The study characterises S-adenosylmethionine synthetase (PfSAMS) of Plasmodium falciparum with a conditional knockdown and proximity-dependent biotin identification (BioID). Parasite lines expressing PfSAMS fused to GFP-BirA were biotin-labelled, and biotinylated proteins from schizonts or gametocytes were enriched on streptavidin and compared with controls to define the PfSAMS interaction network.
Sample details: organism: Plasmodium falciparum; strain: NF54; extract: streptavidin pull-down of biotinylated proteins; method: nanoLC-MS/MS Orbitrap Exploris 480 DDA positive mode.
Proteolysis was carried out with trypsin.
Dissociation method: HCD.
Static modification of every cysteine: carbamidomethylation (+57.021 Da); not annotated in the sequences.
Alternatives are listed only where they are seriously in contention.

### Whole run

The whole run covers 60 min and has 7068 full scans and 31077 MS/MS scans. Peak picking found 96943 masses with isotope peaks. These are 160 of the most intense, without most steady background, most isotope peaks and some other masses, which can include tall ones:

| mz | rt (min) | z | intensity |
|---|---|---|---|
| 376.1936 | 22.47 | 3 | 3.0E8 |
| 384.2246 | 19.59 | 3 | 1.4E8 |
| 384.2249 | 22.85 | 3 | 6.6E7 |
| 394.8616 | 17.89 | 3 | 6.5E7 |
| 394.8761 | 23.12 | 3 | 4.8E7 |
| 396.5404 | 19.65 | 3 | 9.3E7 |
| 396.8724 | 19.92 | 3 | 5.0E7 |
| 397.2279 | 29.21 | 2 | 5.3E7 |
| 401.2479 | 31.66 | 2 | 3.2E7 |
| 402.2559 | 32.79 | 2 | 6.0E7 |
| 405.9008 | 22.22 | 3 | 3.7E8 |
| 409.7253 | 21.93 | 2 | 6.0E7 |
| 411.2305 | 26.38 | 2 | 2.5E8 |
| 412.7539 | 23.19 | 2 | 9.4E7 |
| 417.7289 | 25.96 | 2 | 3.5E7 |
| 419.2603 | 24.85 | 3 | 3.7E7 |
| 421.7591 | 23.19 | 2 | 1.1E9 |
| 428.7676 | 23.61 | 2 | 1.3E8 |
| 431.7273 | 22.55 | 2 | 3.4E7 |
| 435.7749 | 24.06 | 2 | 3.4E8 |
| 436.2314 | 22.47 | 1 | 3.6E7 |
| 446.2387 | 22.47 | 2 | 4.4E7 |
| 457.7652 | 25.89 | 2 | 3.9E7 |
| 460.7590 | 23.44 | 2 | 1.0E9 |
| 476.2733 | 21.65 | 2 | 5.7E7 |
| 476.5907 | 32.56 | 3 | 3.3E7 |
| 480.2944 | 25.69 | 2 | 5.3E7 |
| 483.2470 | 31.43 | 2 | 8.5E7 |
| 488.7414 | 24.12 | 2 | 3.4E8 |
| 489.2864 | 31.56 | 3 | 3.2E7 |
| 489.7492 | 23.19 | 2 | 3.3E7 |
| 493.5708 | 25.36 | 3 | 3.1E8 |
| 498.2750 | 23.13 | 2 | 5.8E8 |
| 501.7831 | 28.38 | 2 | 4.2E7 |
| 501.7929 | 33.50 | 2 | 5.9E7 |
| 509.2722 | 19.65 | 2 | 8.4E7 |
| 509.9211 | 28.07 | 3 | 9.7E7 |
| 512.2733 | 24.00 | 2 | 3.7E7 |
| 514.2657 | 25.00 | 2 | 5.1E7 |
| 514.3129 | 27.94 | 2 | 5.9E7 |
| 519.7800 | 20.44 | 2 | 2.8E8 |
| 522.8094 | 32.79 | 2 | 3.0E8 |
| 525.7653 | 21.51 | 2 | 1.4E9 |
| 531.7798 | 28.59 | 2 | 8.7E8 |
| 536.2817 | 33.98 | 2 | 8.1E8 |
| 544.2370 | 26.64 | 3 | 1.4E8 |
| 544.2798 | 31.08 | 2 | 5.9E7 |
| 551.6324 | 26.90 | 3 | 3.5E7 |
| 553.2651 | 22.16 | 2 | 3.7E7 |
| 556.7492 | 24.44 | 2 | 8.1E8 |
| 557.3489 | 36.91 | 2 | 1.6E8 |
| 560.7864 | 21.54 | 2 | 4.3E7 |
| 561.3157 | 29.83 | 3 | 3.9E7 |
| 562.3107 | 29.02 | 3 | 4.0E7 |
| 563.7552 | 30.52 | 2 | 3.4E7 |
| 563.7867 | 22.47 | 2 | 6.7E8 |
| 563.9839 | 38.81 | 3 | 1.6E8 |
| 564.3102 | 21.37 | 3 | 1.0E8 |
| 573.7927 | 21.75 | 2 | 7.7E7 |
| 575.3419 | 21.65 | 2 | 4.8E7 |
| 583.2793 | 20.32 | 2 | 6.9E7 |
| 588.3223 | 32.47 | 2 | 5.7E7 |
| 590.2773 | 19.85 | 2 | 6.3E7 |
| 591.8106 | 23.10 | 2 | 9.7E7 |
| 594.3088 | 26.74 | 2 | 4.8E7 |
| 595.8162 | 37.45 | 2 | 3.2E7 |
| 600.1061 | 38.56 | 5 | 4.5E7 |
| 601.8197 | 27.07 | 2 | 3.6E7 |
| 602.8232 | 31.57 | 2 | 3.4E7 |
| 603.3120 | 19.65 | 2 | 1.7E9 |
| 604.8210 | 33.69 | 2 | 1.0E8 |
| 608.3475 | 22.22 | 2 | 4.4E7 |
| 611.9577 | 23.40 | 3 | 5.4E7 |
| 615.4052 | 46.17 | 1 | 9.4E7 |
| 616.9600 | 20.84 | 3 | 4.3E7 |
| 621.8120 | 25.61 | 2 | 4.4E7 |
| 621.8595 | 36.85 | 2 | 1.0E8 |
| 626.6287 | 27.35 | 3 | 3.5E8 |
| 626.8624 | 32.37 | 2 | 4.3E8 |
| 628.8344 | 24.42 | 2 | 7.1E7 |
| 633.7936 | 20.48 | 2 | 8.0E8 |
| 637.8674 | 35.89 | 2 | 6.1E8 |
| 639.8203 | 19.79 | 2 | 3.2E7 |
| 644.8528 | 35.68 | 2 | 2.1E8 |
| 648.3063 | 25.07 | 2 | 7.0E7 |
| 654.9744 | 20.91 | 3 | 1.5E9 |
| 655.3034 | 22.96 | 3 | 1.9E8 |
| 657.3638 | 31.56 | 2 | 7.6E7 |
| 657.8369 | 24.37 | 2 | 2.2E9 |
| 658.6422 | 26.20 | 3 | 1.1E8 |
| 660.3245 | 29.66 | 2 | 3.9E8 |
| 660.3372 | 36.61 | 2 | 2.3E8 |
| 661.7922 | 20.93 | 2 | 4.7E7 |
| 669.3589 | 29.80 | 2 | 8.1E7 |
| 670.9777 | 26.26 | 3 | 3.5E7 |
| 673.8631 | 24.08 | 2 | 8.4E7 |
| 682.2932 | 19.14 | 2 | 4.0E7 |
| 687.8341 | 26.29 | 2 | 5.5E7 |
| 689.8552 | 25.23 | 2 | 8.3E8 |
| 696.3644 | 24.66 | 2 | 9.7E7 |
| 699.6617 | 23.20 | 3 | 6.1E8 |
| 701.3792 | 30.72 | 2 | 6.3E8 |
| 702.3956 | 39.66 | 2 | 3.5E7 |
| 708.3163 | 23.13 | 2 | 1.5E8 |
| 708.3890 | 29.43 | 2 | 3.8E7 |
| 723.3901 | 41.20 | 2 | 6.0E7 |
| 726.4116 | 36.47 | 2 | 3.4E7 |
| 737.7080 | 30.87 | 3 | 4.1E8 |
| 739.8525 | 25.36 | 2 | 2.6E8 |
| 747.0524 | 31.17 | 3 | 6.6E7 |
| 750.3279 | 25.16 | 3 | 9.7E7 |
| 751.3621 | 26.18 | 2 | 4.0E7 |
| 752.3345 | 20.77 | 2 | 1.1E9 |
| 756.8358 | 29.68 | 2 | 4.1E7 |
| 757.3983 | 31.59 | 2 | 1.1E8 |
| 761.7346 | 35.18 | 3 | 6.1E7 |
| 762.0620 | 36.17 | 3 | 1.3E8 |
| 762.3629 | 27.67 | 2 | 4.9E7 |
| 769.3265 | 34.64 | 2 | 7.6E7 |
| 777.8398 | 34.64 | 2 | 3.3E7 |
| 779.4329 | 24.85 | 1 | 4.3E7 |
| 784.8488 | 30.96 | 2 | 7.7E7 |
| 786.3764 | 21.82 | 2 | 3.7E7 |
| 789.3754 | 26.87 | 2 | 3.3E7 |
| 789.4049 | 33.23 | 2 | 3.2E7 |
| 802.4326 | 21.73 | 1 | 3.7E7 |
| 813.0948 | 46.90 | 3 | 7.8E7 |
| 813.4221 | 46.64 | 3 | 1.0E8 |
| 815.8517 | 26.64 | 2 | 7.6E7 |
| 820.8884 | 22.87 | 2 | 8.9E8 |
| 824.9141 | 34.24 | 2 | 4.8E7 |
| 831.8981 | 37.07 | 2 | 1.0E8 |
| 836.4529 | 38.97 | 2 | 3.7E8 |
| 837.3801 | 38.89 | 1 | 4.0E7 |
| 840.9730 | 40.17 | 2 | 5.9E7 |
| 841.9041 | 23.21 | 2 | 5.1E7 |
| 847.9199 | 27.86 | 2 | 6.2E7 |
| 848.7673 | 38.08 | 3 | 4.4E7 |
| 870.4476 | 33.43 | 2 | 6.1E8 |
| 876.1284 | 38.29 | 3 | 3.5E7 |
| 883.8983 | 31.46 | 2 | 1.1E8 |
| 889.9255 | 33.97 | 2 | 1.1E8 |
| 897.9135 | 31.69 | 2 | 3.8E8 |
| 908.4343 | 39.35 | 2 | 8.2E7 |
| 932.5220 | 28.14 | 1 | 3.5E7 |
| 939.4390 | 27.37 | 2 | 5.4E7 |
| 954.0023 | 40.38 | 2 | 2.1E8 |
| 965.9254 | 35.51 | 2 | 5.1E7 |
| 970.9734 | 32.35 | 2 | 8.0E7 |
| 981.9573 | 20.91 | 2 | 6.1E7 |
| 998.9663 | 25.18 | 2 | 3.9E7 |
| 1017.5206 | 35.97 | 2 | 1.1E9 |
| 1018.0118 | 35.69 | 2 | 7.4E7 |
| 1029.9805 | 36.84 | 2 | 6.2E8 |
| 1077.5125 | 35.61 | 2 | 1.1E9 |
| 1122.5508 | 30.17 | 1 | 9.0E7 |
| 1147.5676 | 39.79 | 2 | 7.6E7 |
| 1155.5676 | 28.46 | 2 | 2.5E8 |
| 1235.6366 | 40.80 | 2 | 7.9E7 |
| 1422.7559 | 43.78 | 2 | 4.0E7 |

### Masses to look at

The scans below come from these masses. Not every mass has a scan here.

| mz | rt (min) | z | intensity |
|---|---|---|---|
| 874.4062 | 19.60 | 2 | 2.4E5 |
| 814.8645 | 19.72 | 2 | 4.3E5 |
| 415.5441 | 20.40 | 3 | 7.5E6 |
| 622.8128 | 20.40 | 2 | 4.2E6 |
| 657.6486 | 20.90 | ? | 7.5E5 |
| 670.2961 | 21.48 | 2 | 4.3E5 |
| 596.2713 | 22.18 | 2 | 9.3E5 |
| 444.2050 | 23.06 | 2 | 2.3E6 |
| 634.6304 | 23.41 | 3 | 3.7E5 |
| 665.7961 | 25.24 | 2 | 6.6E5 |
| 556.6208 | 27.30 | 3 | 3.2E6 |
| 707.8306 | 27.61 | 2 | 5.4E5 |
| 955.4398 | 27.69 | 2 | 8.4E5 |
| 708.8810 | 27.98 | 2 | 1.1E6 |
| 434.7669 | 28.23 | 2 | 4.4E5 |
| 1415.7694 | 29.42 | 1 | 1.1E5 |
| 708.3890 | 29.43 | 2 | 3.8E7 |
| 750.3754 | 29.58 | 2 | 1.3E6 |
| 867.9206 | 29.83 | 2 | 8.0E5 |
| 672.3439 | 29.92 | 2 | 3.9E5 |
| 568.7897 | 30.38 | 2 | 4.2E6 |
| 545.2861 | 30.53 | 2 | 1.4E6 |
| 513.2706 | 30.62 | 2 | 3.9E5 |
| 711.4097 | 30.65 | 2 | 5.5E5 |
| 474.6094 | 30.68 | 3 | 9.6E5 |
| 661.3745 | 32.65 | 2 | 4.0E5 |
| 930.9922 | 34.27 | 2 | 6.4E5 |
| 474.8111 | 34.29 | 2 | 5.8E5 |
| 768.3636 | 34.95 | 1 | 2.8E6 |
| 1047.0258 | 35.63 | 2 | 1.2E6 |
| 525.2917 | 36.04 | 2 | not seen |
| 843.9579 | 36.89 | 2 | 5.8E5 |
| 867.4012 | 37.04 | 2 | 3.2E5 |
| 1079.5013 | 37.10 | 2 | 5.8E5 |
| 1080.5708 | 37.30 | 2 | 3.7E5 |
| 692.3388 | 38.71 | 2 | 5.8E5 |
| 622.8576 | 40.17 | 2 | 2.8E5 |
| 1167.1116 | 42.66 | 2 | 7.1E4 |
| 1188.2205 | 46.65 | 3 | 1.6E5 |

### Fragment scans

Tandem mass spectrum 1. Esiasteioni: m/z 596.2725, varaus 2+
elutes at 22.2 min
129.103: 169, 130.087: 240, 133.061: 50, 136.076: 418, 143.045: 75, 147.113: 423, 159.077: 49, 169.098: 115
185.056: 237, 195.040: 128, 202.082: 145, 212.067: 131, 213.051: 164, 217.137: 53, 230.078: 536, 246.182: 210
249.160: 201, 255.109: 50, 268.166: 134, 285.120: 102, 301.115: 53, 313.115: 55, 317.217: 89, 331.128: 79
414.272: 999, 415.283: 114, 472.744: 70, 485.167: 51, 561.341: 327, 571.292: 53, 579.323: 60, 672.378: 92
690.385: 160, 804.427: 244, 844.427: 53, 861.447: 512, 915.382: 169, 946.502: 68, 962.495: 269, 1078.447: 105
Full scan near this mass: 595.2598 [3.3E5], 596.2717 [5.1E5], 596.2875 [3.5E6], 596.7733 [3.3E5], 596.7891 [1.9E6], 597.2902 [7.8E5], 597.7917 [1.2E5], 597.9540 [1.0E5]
Marked peaks: y1 147.11, immonium Y 136.08, y1-NH3 130.09, a2 249.16, y1-H2O 129.10, y7 915.38, y8 1078.45, y4 571.29
Best candidate: IYDNDYNFK
Est. probability: 0.99

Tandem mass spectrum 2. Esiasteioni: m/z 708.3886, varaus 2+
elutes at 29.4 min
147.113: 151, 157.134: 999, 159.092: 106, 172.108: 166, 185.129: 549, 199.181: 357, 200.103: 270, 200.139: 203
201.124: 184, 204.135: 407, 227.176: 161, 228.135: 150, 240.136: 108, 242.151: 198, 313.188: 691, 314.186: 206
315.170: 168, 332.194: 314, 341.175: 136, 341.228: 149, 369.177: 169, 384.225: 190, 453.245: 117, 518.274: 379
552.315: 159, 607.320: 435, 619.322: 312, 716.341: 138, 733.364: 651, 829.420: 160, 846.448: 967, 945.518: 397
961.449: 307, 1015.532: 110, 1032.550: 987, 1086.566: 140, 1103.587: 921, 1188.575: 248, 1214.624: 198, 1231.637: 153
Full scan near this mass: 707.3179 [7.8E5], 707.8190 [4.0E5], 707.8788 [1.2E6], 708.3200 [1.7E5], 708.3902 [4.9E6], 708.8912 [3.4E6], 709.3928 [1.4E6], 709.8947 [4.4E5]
Marked peaks: a2 157.13, y9 1032.55, y7 846.45, y10 1103.59, b3 313.19, y6 733.36, b2 185.13, y11-H2O++ 607.32, y2 204.14, y8 945.52, y4 518.27, y3 332.19, y5 619.32, QA internal 200.10, y3-H2O 314.19, LN-CO internal 200.14, LQ internal 242.15, y11-NH3 1214.62, b4 384.23, y3-NH3 315.17, QA-CO internal 172.11, y7-NH3 829.42, b6-H2O 552.32, y11 1231.64, y1 147.11, LN internal 228.14, y10-NH3 1086.57, y6-NH3 716.34, b5-H2O 453.25, y9-NH3 1015.53, immonium W 159.09
Best candidate: ALQASVLNTWQGK
Est. probability: 0.99

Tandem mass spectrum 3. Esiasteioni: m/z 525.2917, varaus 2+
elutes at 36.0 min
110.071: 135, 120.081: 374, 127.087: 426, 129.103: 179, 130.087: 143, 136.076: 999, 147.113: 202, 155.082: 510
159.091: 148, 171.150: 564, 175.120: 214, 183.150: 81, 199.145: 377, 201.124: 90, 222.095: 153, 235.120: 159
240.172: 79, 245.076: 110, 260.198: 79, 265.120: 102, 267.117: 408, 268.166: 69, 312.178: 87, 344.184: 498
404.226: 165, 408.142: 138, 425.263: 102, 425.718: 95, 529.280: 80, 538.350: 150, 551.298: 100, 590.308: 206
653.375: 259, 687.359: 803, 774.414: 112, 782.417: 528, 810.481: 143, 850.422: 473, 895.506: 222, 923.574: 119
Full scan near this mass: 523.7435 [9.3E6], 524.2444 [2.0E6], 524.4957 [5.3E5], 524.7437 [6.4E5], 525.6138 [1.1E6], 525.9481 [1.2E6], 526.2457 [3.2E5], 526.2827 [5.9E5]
Marked peaks: y6 782.42, b2 155.08, a2 127.09, y5 653.38, y7 895.51, y1 175.12, y4 538.35, immonium H 110.07, y3 425.26, y2 312.18, a3 240.17, b3 268.17
Best candidate: GPIEDILHR
Est. probability: 0.99

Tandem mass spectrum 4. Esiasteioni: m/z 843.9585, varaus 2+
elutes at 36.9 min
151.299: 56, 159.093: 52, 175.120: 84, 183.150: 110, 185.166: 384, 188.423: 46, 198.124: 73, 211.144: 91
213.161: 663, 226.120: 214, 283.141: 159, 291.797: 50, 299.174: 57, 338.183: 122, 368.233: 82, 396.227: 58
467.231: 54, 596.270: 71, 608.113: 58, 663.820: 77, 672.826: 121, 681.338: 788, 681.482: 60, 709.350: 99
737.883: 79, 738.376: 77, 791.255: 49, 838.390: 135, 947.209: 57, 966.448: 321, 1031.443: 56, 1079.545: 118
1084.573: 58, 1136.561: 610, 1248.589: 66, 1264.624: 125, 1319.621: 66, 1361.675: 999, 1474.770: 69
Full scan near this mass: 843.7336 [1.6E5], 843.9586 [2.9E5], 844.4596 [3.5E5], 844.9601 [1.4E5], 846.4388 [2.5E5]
Marked peaks: y11 1361.68, y11++ 681.34, b2 213.16, y9 1136.56, a2 185.17, y7 966.45, PQ internal 226.12, PQG internal 283.14, y6 838.39, y10 1264.62, y2 338.18, y11-NH3++ 672.83, y8 1079.55, LP-CO internal 183.15, y5 709.35, LP internal 211.14, y1 175.12, y12++ 737.88, PQ-CO internal 198.12, y4 596.27, y12 1474.77, LPQG internal 396.23, QGI internal 299.17, y3 467.23
Best candidate: VLLPQGIQELEEYR
Est. probability: 0.99

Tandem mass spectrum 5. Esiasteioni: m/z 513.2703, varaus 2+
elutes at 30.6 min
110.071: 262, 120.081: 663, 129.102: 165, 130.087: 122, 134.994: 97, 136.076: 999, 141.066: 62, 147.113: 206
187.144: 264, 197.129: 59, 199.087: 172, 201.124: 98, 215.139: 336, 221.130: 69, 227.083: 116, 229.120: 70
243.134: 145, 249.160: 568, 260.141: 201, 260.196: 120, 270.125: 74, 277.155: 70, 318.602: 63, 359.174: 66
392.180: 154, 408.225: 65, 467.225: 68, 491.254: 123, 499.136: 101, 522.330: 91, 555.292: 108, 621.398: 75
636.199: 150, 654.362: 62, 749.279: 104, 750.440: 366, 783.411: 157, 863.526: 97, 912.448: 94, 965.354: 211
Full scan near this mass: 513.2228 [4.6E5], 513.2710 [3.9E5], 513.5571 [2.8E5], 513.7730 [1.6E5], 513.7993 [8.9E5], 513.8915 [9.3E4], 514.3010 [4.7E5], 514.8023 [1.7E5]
Marked peaks: immonium F 120.08, a2 215.14, y1 147.11, y1-H2O 129.10, y6 783.41, b2 243.13, y1-NH3 130.09, y4 555.29, y7 912.45, y2-NH3 277.16, y3 408.23, y5 654.36
Best candidate: LEEVFNFK
Est. probability: 0.99
Likely interfering peptide: YIEVYVIK, 2+, precursor 513.80. Ions: y2 260.20, y4 522.33, y5 621.40, y6 750.44, y7 863.53

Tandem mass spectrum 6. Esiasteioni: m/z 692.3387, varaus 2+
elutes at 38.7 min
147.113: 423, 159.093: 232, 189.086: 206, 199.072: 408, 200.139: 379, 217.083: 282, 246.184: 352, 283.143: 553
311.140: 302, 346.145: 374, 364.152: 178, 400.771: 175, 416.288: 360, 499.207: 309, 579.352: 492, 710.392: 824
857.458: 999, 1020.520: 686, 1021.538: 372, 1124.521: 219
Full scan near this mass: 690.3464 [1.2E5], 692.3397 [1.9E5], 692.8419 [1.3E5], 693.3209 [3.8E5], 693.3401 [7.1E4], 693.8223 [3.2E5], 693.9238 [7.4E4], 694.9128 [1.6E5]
Marked peaks: y7 857.46, y6 710.39, y8 1020.52, FY-CO internal 283.14, y5 579.35, y1 147.11, b2-H2O 199.07, b3-H2O 346.15, y4 416.29, y2 246.18, FY internal 311.14, b2 217.08, a2 189.09, b3 364.15
Best candidate: ESFYFMYGIVK
Est. probability: 0.99

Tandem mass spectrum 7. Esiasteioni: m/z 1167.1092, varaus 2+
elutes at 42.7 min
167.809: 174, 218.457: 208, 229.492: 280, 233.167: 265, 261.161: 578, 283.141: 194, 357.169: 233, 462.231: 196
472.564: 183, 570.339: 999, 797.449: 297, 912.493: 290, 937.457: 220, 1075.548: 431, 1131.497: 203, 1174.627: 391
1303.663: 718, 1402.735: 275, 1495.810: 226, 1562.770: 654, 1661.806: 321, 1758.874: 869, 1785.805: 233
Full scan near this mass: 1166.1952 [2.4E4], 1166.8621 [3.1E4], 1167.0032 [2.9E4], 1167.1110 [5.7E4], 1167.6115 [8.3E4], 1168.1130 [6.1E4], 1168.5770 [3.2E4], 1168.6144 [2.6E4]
Marked peaks: y5 570.34, y15 1758.87, y11 1303.66, y13 1562.77, b2 261.16, y9 1075.55, y10 1174.63, y14 1661.81, y7 797.45, y8 912.49, y12 1402.74, a2 233.17
Best candidate: FLLSNPVCVEVYDNLPQLGR
Est. probability: 0.99

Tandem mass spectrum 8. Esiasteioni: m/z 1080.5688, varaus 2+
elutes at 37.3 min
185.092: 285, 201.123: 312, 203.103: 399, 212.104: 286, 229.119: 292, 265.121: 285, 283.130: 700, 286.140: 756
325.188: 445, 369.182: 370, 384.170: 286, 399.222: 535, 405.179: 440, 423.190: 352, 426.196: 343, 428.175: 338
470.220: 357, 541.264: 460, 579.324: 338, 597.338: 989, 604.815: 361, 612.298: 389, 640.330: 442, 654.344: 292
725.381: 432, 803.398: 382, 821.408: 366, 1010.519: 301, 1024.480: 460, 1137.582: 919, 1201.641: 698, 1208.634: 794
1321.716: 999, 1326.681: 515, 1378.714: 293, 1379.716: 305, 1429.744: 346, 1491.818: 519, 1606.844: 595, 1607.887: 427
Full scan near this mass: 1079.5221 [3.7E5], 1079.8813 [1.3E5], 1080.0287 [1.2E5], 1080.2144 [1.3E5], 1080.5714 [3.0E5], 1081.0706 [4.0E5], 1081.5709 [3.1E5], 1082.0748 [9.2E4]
Marked peaks: b13 1321.72, b6 597.34, b11 1137.58, b12 1208.63, GID internal 286.14, y2 283.13, b16 1606.84, IGID internal 399.22, b15 1491.82, PESNI internal 541.26, PNL internal 325.19, TT internal 203.10, PESNIA internal 612.30, y8-H2O 821.41, b12++ 604.82, y4-H2O 423.19, b6-H2O 579.32, PESN internal 428.18, ID-CO internal 201.12, b14 isotope 1379.72, b14 1378.71, ID internal 229.12, PN internal 212.10, y3 384.17, y2-H2O 265.12, TT-H2O internal 185.09
Best candidate: GSKPNLPESNIAIGIDLGTTY
Est. probability: 0.90

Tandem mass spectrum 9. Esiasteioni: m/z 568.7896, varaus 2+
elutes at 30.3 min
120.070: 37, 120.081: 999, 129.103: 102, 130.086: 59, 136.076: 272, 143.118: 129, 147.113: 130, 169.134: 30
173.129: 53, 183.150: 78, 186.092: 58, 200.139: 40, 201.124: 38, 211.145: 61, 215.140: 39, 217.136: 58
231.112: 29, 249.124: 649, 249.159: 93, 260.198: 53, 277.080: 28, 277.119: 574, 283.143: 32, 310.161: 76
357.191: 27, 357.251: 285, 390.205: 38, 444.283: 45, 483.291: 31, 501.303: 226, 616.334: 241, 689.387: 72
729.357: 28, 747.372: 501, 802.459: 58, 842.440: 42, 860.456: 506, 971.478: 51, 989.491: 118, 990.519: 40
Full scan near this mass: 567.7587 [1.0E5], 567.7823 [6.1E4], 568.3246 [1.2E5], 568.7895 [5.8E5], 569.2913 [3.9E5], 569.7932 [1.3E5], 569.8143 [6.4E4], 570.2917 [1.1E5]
Marked peaks: immonium F 120.08, a2 249.12, b2 277.12, y8 860.46, y7 747.37, y3 357.25, y6 616.33, y5 501.30, y1 147.11, y9 989.49, y1-H2O 129.10, PI-CO internal 183.15, PI internal 211.15, y1-NH3 130.09, y2 260.20, y4 444.28, y8-H2O 842.44, b3 390.21, y5-H2O 483.29, y7-H2O 729.36
Best candidate: FEIMDGSPIK
Est. probability: 0.99

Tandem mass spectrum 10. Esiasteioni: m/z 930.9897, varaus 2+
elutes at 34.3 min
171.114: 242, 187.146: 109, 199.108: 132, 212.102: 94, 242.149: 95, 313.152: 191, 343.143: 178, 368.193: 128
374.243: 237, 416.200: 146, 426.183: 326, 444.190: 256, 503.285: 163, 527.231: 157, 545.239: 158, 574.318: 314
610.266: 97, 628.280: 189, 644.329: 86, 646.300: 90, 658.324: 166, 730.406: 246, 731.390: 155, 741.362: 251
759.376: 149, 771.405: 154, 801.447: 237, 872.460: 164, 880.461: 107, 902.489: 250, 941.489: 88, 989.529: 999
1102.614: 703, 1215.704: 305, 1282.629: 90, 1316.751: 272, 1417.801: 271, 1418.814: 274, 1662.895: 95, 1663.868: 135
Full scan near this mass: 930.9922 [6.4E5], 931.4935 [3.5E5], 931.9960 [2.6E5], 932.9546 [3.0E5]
Marked peaks: y10 989.53, y11 1102.61, b5-H2O 426.18, y5 574.32, y12 1215.70, y14 isotope 1418.81, y13 1316.75, y14 1417.80, b5 444.19, b8-H2O 741.36, y9 902.49, y7 730.41, a2 171.11, y3 374.24, y8 801.45, b4 313.15, b7-H2O 628.28, PGGM internal 343.14, b9 872.46, y4 503.29, b6 545.24, b6-H2O 527.23, b8 759.38, a5 416.20, b2 199.11, y18++ 880.46, y17 1662.90, PGG internal 212.10, b10-H2O 941.49
Best candidate: TPGGMTTLISTAGVAENIK
Est. probability: 0.99

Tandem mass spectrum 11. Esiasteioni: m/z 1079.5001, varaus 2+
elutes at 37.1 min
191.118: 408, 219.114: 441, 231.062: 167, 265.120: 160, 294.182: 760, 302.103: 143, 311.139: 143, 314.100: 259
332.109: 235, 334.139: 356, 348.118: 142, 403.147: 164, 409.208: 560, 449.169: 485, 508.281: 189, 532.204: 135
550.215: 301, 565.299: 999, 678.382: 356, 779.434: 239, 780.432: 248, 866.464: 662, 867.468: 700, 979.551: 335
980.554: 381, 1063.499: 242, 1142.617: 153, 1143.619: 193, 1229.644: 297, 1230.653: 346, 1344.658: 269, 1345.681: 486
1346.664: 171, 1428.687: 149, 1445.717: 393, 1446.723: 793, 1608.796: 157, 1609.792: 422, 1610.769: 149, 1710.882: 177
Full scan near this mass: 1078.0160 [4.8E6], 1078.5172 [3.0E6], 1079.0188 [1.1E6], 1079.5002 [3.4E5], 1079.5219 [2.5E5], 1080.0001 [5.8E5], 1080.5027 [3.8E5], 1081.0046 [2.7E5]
Marked peaks: y5 565.30, y2 294.18, y8 isotope 867.47, y8 866.46, y3 409.21, b4 449.17, b2 219.11, a2 191.12, y13 1445.72, y9 isotope 980.55, y6 678.38, b3 334.14, y11 isotope 1230.65, y9 979.55, b5 550.22, y11 1229.64, y12 1344.66, DDT-H2O internal 314.10, y7 779.43, DDT internal 332.11, y10 isotope 1143.62, y4 508.28, DD internal 231.06, ADDT internal 403.15, TY internal 265.12, y14 1608.80, y10 1142.62, y13-NH3 1428.69, b5-H2O 532.20
Best candidate: FADDTYTDSYISTIGVDFK
Est. probability: 0.99

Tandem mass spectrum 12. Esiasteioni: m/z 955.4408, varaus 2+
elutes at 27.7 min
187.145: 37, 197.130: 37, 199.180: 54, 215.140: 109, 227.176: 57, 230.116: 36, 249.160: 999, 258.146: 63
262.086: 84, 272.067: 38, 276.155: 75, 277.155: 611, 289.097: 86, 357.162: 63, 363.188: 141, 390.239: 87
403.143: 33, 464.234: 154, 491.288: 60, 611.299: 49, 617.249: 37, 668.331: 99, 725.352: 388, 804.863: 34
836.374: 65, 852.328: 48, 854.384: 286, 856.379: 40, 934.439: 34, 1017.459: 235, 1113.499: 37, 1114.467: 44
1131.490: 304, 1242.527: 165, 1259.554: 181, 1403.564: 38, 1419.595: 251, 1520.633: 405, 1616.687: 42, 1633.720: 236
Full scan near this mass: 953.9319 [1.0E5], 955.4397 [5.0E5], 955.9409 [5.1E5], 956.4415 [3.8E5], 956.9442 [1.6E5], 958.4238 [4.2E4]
Marked peaks: a2 249.16, b2 277.16, y13 1520.63, y7 725.35, y10 1131.49, y8 854.38, y12 1419.60, y14 1633.72, y9 1017.46, y11 1259.55, b10 1242.53, y4 464.23, y3 363.19, LT internal 215.14, y6 668.33, b3 390.24, CQ internal 289.10, TC internal 262.09, y2 276.16, y8-H2O 836.37, y2-H2O 258.15, b4 491.29, IL internal 227.18, IL-CO internal 199.18, y5 611.30, y10-NH3 1114.47, b14-H2O 1616.69, LT-CO internal 187.15, y10-H2O 1113.50, LT-H2O internal 197.13, CQN internal 403.14
Best candidate: YILTCQNYEGGFTSEK
Est. probability: 0.99

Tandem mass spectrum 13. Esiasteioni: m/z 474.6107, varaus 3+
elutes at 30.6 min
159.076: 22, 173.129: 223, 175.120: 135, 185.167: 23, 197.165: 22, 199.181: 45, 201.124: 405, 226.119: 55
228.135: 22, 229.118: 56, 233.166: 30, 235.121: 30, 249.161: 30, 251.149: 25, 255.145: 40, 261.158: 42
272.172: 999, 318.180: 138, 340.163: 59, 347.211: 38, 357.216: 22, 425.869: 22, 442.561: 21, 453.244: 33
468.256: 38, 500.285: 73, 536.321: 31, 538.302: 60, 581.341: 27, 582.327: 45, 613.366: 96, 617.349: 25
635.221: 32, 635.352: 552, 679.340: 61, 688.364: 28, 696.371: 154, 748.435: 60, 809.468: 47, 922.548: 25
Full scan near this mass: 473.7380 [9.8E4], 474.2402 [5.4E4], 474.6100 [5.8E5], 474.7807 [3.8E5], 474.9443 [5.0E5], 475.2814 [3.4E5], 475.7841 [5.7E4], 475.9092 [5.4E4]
Marked peaks: y2 272.17, a2 201.12, b6 696.37, y1 175.12, y5 613.37, y4 500.29, b6-NH3 679.34, PQN internal 340.16, b2 229.12, PQ internal 226.12, b5 582.33, y2-NH3 255.15, KPQN internal 468.26, PQNL internal 453.24, b8 922.55, b3 357.22, NL internal 228.14
Best candidate: DLKPQNLLIDPR
Est. probability: 0.99

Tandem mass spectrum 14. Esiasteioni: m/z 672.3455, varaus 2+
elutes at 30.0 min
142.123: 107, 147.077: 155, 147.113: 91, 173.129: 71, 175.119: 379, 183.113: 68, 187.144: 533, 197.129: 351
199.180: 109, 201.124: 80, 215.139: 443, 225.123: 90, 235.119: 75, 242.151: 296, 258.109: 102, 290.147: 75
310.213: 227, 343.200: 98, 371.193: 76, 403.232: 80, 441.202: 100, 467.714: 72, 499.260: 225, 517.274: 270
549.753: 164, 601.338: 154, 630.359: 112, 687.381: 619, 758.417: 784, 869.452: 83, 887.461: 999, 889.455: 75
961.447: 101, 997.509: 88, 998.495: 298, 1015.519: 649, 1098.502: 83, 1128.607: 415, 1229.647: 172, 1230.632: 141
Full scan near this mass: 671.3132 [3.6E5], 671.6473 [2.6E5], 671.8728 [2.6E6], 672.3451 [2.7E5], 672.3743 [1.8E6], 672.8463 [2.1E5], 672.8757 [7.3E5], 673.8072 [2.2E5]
Marked peaks: b8-H2O 887.46, y1 147.11, b2 201.12, a2 173.13, b2-H2O 183.11
Best candidate: ISAYELDIYEK
Est. probability: 0.60

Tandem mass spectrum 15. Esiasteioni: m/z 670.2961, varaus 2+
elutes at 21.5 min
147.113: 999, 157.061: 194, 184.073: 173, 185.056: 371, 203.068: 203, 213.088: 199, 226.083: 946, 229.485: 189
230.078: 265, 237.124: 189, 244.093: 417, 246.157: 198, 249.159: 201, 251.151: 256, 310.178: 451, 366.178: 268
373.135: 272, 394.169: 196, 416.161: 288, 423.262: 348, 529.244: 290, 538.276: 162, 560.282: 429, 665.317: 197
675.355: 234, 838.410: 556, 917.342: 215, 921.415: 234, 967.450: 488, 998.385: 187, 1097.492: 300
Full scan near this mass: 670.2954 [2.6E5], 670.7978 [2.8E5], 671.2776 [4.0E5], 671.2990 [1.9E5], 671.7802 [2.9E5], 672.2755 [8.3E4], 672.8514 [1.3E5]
Marked peaks: y1 147.11, b2-H2O 226.08, y6 838.41, y7 967.45, y2 310.18, b2 244.09, y3 423.26, YDHL internal 529.24, b3 373.14, DHL internal 366.18, HL internal 251.15, y5 675.36, b7 917.34
Best candidate: [+42.0106]-SNEEYDHLYK
Est. probability: 0.99

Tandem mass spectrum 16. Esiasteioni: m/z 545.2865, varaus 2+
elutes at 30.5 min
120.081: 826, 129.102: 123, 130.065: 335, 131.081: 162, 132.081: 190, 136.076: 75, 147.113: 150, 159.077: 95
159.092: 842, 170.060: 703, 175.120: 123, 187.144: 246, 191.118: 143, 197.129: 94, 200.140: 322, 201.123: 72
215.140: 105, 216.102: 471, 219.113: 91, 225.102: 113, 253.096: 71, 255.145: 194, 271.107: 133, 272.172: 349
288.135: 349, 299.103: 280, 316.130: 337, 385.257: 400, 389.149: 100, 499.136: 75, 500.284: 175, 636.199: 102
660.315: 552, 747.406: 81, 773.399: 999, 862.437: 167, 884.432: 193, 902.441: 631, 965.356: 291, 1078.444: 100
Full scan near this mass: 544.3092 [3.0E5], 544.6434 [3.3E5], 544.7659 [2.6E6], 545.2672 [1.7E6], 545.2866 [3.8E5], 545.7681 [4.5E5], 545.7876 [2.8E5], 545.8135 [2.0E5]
Marked peaks: a2 200.14, y7 862.44, y1 147.11, y1-H2O 129.10, y6 747.41
Best candidate: NLDMNLLEK
Est. probability: 0.90
Likely interfering peptide: WELCDIPR, 2+, precursor 544.77. Ions: y1 175.12, y2 272.17, b2 316.13, y3 385.26, y4 500.28, y5 660.32, y6 773.40, y7 902.44

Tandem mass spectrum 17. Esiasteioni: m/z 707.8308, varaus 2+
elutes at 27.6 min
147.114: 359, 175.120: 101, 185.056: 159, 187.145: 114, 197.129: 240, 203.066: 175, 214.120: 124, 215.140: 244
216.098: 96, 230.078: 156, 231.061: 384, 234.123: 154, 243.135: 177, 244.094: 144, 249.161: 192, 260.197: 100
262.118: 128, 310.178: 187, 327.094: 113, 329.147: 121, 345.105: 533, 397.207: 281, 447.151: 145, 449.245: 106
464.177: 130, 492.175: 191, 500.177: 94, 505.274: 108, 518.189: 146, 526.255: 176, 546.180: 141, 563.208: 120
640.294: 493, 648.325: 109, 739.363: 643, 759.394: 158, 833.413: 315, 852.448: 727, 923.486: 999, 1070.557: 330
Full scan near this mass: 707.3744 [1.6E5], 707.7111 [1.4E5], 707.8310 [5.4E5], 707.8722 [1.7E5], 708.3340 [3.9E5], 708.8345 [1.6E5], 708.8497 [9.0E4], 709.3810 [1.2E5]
Marked peaks: y8 923.49, y7 852.45, y6 739.36, b3 345.11, y5 640.29, b2 231.06, y1 147.11, y9 1070.56, y3 397.21, b4 492.18, y2 310.18, y4 526.26, a2 203.07, DN internal 230.08, NF-CO internal 234.12, NE internal 244.09, b5-NH3 546.18, a4 464.18, NF internal 262.12, VN internal 214.12, b5 563.21, b3-H2O 327.09, NE-CO internal 216.10
Best candidate: DDNFALVNESYK
Est. probability: 0.99

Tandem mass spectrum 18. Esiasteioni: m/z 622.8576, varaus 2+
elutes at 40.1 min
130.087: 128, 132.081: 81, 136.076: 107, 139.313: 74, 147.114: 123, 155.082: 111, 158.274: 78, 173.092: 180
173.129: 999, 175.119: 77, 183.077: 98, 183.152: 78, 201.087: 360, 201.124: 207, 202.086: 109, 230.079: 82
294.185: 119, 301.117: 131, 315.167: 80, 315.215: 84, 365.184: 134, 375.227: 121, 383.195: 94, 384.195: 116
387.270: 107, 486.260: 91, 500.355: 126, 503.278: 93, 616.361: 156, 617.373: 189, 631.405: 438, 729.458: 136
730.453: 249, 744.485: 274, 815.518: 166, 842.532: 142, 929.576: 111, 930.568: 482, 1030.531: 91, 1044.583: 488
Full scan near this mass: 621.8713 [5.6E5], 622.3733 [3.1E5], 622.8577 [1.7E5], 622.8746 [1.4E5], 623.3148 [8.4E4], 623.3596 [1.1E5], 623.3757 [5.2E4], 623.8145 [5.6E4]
Marked peaks: a2 173.13, y9 1044.58, y6 744.49, b2 201.12, y7 815.52, NDA internal 301.12, y4 500.36, y3 387.27, ND internal 230.08, b3 315.17, y1 175.12
Best candidate: SINDAIMIVLR
Est. probability: 0.99

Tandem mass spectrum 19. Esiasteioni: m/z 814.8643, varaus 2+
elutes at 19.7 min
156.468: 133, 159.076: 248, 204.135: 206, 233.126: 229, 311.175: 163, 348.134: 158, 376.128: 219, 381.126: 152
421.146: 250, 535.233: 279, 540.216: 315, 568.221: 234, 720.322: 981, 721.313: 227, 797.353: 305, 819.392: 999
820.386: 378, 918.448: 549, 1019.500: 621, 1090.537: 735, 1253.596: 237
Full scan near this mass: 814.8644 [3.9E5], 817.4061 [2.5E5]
Marked peaks: y8 819.39, y7 720.32, y11 1090.54, y10 1019.50, y9 918.45, y5 535.23, b2 159.08, y12 1253.60, b4 376.13, y2 204.14, a4 348.13
Best candidate: ASGCYATVVGQSEDGK
Est. probability: 0.99

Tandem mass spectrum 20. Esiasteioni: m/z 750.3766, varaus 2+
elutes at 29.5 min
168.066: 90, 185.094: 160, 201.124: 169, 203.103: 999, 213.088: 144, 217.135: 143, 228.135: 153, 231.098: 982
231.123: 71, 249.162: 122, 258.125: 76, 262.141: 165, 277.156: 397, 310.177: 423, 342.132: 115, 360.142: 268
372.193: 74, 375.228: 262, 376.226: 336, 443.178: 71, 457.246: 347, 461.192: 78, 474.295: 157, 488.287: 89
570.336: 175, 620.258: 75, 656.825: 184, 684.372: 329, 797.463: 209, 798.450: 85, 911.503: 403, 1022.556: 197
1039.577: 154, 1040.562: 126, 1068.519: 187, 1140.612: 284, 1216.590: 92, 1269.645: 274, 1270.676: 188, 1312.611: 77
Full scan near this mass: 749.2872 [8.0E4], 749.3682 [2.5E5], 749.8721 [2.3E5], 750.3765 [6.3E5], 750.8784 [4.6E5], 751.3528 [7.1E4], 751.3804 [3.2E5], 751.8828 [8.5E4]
Marked peaks: a2 203.10, b2 231.10, y2 310.18, y7 911.50, y3 457.25, y5 684.37, y9 1140.61, y10 1269.65, b3 360.14, y6 797.46, y4 570.34, y8 1039.58, NL internal 228.14, b2-H2O 213.09, b3-H2O 342.13, LNLF internal 488.29, b4 461.19, b4-H2O 443.18
Best candidate: TEETQNLNLFYK
Est. probability: 0.99

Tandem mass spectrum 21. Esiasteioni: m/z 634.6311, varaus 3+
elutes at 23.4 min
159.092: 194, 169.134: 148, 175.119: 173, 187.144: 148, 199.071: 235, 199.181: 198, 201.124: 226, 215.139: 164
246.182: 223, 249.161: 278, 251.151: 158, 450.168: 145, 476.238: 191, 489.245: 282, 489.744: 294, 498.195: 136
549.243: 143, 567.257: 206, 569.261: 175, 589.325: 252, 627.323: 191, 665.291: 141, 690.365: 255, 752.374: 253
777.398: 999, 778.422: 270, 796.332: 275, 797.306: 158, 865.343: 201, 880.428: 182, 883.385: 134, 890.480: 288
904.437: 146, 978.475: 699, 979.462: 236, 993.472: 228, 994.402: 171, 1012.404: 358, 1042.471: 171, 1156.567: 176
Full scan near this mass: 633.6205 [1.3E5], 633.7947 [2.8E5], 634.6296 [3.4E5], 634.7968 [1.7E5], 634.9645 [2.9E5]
Marked peaks: y7 777.40, b9 1012.40, y8 890.48, b7 796.33, y6 690.37, y5 589.33, b2-H2O 199.07, LS internal 201.12, y2 246.18, b5 567.26, b8-H2O 865.34, y4 476.24, b9-H2O 994.40, TI internal 215.14, TI-CO internal 187.14, b4-H2O 450.17, b5-H2O 549.24, b9-NH3++ 498.20
Best candidate: ESHNVNDSELSTIDDVK
Est. probability: 0.99

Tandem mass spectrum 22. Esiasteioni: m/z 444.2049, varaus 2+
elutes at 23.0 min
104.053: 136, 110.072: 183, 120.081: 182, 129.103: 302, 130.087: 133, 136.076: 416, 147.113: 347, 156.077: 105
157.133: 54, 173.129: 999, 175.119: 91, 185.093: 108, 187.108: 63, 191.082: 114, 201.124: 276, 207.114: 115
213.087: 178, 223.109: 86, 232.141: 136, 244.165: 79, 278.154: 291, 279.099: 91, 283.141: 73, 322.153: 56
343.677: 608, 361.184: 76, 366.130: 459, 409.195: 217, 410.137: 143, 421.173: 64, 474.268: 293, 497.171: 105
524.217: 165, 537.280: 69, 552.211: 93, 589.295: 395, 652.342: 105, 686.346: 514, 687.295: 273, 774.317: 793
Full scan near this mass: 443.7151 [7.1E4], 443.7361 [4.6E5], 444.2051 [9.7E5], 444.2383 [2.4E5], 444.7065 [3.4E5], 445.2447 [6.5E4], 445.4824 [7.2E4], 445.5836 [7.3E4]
Marked peaks: a2 173.13, y6 774.32, SYD internal 366.13, immonium Y 136.08, y1 147.11, y1-H2O 129.10, y2 278.15, b2 201.12, y3 409.20, y4 524.22, YDM internal 410.14, immonium M 104.05, y1-NH3 130.09, SYDM internal 497.17, YD internal 279.10
Best candidate: ISYDMMK
Est. probability: 0.99

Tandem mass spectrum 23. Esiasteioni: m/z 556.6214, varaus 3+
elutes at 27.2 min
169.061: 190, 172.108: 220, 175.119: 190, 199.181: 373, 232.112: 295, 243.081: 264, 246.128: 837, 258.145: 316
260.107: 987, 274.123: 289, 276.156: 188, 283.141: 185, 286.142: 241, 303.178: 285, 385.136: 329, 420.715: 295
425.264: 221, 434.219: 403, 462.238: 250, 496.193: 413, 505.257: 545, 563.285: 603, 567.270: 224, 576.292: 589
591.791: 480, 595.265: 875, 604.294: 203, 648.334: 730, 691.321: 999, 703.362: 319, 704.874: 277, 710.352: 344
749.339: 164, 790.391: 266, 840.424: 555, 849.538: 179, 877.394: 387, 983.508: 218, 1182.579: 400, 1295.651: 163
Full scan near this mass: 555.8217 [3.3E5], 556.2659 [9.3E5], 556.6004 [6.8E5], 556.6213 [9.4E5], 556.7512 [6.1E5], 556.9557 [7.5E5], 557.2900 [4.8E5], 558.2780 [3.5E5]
Marked peaks: b2 260.11, y12++ 648.33, y10++ 563.29, y7 840.42, y11++ 591.79, y11 1182.58, y6 703.36, y2-NH3 258.15, a2 232.11, y7++ 420.72, y13++ 704.87, LGD internal 286.14, y5 604.29, y12 1295.65
Best candidate: VCILGDAVHVEEAQK
Est. probability: 0.99
Likely interfering peptide: DWHGVPGQVDAAMAGR, 3+, precursor 556.27. Ions: y1 175.12, y3 303.18, y4 434.22, b4 496.19, y5 505.26, y6 576.29, b5 595.27, y7 691.32, b7 749.34, y8 790.39, b8 877.39

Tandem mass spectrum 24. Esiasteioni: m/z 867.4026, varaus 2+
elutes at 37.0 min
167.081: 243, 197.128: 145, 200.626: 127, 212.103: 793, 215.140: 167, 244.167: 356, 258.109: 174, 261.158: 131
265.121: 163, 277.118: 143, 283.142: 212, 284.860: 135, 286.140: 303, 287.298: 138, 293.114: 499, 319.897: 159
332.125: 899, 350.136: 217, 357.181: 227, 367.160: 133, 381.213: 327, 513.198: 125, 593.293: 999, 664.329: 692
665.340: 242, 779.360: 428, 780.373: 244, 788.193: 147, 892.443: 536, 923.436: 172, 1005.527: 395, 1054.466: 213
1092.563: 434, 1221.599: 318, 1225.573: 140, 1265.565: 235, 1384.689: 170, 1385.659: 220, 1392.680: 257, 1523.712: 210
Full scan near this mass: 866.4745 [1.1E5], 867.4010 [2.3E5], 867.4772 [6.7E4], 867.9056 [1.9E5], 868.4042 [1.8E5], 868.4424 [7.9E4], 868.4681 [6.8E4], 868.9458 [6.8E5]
Marked peaks: y5 593.29, b3-H2O 332.13, y6 664.33, y8 892.44, YE internal 293.11, y10 1092.56, y7 779.36, y9 1005.53, y3 381.21, y11 1221.60, b3 350.14, y12 1384.69, YE-CO internal 265.12, b4 513.20
Best candidate: DSFYESIIDAPDFSK
Est. probability: 0.99

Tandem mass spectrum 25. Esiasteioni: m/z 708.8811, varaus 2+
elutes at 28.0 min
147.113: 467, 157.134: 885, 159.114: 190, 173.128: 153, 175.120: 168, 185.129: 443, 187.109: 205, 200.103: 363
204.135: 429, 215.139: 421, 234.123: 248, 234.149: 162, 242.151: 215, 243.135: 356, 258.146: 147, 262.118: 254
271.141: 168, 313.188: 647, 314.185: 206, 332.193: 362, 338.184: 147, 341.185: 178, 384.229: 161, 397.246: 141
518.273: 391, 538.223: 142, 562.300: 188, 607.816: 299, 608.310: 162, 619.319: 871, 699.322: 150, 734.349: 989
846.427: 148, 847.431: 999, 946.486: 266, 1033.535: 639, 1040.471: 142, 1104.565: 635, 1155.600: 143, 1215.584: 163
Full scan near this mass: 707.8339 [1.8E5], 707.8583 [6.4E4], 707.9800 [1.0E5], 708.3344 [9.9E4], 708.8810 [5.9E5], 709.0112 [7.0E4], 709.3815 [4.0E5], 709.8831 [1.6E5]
Against scan 2, this peptide measures about 0.98 Da heavier. The peaks in common include scan 2's b2, b3, b4, y1, y2, y3, y4 and y5. Moved by the same mass: scan 2's y6 to 734.35, y7 to 847.43, y9 to 1033.54, y10 to 1104.57.
Marked peaks: y7 847.43, y6 734.35, a2 157.13, y5 619.32, b3 313.19, y9 1033.54, y10 1104.57, y1 147.11, b2 185.13, y2 204.14, y4 518.27, QA internal 200.10, y3 332.19, y11-H2O++ 607.82, LQ internal 242.15, y3-H2O 314.19, y2-NH3 187.11, y11-NH3++ 608.31, b4 384.23, ASV internal 258.15
Best candidate: ALQASVLN[+0.9840]TWQGK
Est. probability: 0.99

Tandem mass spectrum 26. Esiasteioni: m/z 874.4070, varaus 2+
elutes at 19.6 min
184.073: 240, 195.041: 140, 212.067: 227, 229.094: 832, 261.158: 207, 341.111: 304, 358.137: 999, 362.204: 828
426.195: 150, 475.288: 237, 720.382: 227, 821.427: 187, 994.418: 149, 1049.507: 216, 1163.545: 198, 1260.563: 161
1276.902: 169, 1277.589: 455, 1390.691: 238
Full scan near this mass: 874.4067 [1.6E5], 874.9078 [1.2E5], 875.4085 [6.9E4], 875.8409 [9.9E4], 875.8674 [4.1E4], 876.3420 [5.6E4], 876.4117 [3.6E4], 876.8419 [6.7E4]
Marked peaks: b3 358.14, b2 229.09, y3 362.20, y11 1277.59, b3-NH3 341.11, y12 1390.69, y4 475.29, b2-NH3 212.07, y6 720.38, y9 1049.51, y2 261.16, y10 1163.55, y7 821.43, y11-NH3 1260.56
Best candidate: NNELNNNNTNMITNK
Est. probability: 0.99

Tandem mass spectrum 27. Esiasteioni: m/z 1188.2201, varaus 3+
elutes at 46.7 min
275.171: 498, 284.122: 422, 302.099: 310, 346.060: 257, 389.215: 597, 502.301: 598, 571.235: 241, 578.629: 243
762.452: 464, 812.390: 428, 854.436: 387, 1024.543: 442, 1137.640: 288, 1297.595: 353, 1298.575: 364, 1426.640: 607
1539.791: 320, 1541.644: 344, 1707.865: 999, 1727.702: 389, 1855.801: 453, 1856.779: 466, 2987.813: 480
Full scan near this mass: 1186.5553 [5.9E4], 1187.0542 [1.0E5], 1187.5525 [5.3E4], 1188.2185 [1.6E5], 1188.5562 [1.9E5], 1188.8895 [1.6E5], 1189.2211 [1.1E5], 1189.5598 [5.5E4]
Marked peaks: y16 1707.87, b12 1426.64, y5 502.30, y4 389.22, y3 275.17, y7 762.45, b16 1855.80, y9 1024.54, b6 812.39, b15 1727.70, y16++ 854.44, b11 1297.60, b13 1541.64, y14 1539.79, EN[+0.9840]G internal 302.10, y10 1137.64, PADATD internal 571.24
Best candidate: KLYDEYGEEGLEN[+0.9840]GEQPADATDLFDFILNAGK
Est. probability: 0.85

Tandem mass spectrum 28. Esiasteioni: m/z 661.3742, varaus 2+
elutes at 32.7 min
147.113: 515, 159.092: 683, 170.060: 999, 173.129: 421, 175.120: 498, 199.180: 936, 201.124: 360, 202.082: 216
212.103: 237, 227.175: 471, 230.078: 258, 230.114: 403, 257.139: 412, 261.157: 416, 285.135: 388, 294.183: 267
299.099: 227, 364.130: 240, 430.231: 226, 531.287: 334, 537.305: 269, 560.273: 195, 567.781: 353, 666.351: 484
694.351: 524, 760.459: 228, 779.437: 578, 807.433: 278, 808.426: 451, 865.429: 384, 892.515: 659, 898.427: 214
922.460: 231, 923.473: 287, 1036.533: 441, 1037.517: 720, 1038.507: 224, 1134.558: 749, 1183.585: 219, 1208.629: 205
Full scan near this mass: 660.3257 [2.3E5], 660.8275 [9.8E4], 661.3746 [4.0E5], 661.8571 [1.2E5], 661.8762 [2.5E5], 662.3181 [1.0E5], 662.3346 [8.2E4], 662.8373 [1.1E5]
Marked peaks: y7 892.52, y6 779.44, y1 147.11, y5 666.35, a2 173.13, y2 261.16, b2 201.12, y4 537.31, b4 430.23
Best candidate: ISTQLIEYLNK
Est. probability: 0.99
Likely interfering peptide: WPNDLYLQDR, 2+, precursor 660.33. Ions: y1 175.12, y4 531.29, y5 694.35, y6 807.43, y7 922.46

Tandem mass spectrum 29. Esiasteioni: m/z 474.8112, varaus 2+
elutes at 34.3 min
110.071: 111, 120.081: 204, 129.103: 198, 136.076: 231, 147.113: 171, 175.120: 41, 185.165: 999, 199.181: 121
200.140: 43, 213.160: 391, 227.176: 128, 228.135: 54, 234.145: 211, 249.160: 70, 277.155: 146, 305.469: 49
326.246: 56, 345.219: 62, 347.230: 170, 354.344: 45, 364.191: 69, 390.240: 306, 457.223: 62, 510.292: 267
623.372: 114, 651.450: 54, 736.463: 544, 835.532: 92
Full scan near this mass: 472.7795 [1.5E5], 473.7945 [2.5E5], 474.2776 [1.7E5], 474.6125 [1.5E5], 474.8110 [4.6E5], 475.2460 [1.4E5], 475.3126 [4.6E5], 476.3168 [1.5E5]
Marked peaks: a2 185.17, y6 736.46, b2 213.16, LLY internal 390.24, y4 510.29, immonium Y 136.08, y2 234.15, y1-H2O 129.10, y1 147.11, y3 347.23, LY internal 277.16, LL internal 227.18, LL-CO internal 199.18, y7 835.53, LY-CO internal 249.16, YIS internal 364.19, b3 326.25
Best candidate: LVLLYISK
Est. probability: 0.99

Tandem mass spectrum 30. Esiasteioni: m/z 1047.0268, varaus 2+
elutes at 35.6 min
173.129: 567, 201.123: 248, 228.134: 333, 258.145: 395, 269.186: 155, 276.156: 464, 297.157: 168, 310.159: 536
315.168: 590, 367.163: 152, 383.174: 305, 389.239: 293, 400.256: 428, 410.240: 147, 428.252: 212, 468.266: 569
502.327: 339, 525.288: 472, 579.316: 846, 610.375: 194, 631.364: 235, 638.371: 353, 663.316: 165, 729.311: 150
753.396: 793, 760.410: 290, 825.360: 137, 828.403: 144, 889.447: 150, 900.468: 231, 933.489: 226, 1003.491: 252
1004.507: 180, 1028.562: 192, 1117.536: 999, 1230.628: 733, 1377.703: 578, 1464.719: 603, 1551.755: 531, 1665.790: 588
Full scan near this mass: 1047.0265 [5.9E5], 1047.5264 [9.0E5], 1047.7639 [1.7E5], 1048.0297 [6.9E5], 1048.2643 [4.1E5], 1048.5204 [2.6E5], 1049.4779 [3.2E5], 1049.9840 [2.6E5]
Marked peaks: y9 1117.54, y10 1230.63, y12 1464.72, b4 315.17, y14 1665.79, y11 1377.70, a2 173.13, y13 1551.76, y2 276.16, a5 400.26, b3 258.15, y4 502.33, LN internal 228.13, y3 389.24, y6 760.41, y8 1003.49, b2 201.12, y5 631.36, b5 428.25, b4-H2O 297.16, y7 889.45, b5-H2O 410.24
Best candidate: SLGGLNSSFINNEEELIEK
Est. probability: 0.99

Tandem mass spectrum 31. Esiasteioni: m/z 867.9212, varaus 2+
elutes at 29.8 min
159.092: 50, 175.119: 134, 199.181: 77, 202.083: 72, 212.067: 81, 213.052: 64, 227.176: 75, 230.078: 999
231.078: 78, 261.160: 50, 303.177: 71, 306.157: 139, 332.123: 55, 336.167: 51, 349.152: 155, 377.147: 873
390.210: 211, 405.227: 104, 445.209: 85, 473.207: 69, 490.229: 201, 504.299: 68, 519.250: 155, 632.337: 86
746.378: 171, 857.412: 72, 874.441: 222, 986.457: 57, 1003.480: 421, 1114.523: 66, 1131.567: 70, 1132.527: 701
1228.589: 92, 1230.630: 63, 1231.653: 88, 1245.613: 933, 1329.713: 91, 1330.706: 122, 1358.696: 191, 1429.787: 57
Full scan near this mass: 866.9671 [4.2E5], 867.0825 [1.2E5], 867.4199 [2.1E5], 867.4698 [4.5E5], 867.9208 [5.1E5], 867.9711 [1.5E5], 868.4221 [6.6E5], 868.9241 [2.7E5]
Marked peaks: b2 230.08, y10 1245.61, b3 377.15, y9 1132.53, y8 1003.48, y7 874.44, y3 390.21, b4 490.23, y11 1358.70, y6 746.38, a3 349.15, y4 519.25, y1 175.12, y10-NH3 1228.59, y5 632.34, b2-H2O 212.07, b2 isotope 231.08, IL-CO internal 199.18, IL internal 227.18, a2 202.08, y7-NH3 857.41, y2 303.18, b4-NH3 473.21, y9-H2O 1114.52, b2-NH3 213.05, y8-NH3 986.46, FI internal 261.16
Best candidate: DNFILEEQNLESQR
Est. probability: 0.99

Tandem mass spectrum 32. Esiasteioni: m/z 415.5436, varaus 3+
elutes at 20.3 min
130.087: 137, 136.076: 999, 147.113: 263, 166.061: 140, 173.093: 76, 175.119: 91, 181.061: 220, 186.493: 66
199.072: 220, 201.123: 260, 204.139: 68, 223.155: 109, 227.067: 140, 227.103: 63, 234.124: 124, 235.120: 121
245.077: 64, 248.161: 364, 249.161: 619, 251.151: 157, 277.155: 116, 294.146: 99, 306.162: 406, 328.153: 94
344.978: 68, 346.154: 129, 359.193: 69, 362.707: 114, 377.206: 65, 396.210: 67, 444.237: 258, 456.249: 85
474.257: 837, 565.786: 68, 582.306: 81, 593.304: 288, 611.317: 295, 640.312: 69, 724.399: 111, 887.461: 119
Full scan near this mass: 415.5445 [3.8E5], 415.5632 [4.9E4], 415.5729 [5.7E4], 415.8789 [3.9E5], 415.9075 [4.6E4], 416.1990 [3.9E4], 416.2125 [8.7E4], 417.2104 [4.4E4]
Marked peaks: immonium Y 136.08, y4 474.26, IY-CO internal 249.16, y5++ 306.16, y2 248.16, y5 611.32, y5-H2O 593.30, y1 147.11, y7++ 444.24, IH internal 251.15, b2-H2O 227.07, y1-NH3 130.09, HP internal 235.12, y7 887.46, IY internal 277.16, y6++ 362.71, y6 724.40, IH-CO internal 223.16, PET internal 328.15, y4-H2O 456.25, y3-H2O 359.19, y3 377.21, b2 245.08, PE internal 227.10
Best candidate: EDIYIHPETK
Est. probability: 0.99

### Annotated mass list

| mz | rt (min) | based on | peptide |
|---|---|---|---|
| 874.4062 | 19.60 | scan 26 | NNELNNNNTNMITNK |
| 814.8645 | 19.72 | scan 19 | ASGCYATVVGQSEDGK |
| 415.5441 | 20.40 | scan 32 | EDIYIHPETK |
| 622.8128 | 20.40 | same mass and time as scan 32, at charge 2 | EDIYIHPETK |
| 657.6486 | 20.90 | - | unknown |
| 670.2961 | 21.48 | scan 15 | [+42.0106]-SNEEYDHLYK |
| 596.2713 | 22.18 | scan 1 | IYDNDYNFK |
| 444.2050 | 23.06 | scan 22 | ISYDMMK |
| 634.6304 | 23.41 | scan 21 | ESHNVNDSELSTIDDVK |
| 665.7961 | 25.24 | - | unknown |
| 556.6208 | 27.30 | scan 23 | VCILGDAVHVEEAQK |
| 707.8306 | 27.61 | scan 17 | DDNFALVNESYK |
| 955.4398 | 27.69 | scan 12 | YILTCQNYEGGFTSEK |
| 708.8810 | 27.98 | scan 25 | ALQASVLN[+0.9840]TWQGK |
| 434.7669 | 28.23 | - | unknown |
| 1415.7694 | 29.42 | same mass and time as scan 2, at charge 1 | ALQASVLNTWQGK |
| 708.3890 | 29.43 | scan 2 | ALQASVLNTWQGK |
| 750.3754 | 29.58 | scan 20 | TEETQNLNLFYK |
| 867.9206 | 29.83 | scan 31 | DNFILEEQNLESQR |
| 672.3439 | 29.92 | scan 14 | ISAYELDIYEK (uncertain) |
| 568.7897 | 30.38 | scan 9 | FEIMDGSPIK |
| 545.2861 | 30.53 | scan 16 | NLDMNLLEK |
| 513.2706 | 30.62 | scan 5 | LEEVFNFK |
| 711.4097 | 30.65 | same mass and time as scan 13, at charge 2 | DLKPQNLLIDPR |
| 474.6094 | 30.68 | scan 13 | DLKPQNLLIDPR |
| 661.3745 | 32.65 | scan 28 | ISTQLIEYLNK |
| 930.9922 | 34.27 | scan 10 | TPGGMTTLISTAGVAENIK |
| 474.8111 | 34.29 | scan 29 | LVLLYISK |
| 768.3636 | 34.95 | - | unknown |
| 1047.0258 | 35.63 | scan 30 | SLGGLNSSFINNEEELIEK |
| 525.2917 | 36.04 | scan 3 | GPIEDILHR |
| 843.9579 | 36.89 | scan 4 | VLLPQGIQELEEYR |
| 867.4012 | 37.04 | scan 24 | DSFYESIIDAPDFSK |
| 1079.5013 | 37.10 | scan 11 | FADDTYTDSYISTIGVDFK |
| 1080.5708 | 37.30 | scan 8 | GSKPNLPESNIAIGIDLGTTY |
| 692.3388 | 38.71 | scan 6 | ESFYFMYGIVK |
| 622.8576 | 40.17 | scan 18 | SINDAIMIVLR |
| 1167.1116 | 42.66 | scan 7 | FLLSNPVCVEVYDNLPQLGR |
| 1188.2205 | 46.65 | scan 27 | KLYDEYGEEGLEN[+0.9840]GEQPADATDLFDFILNAGK |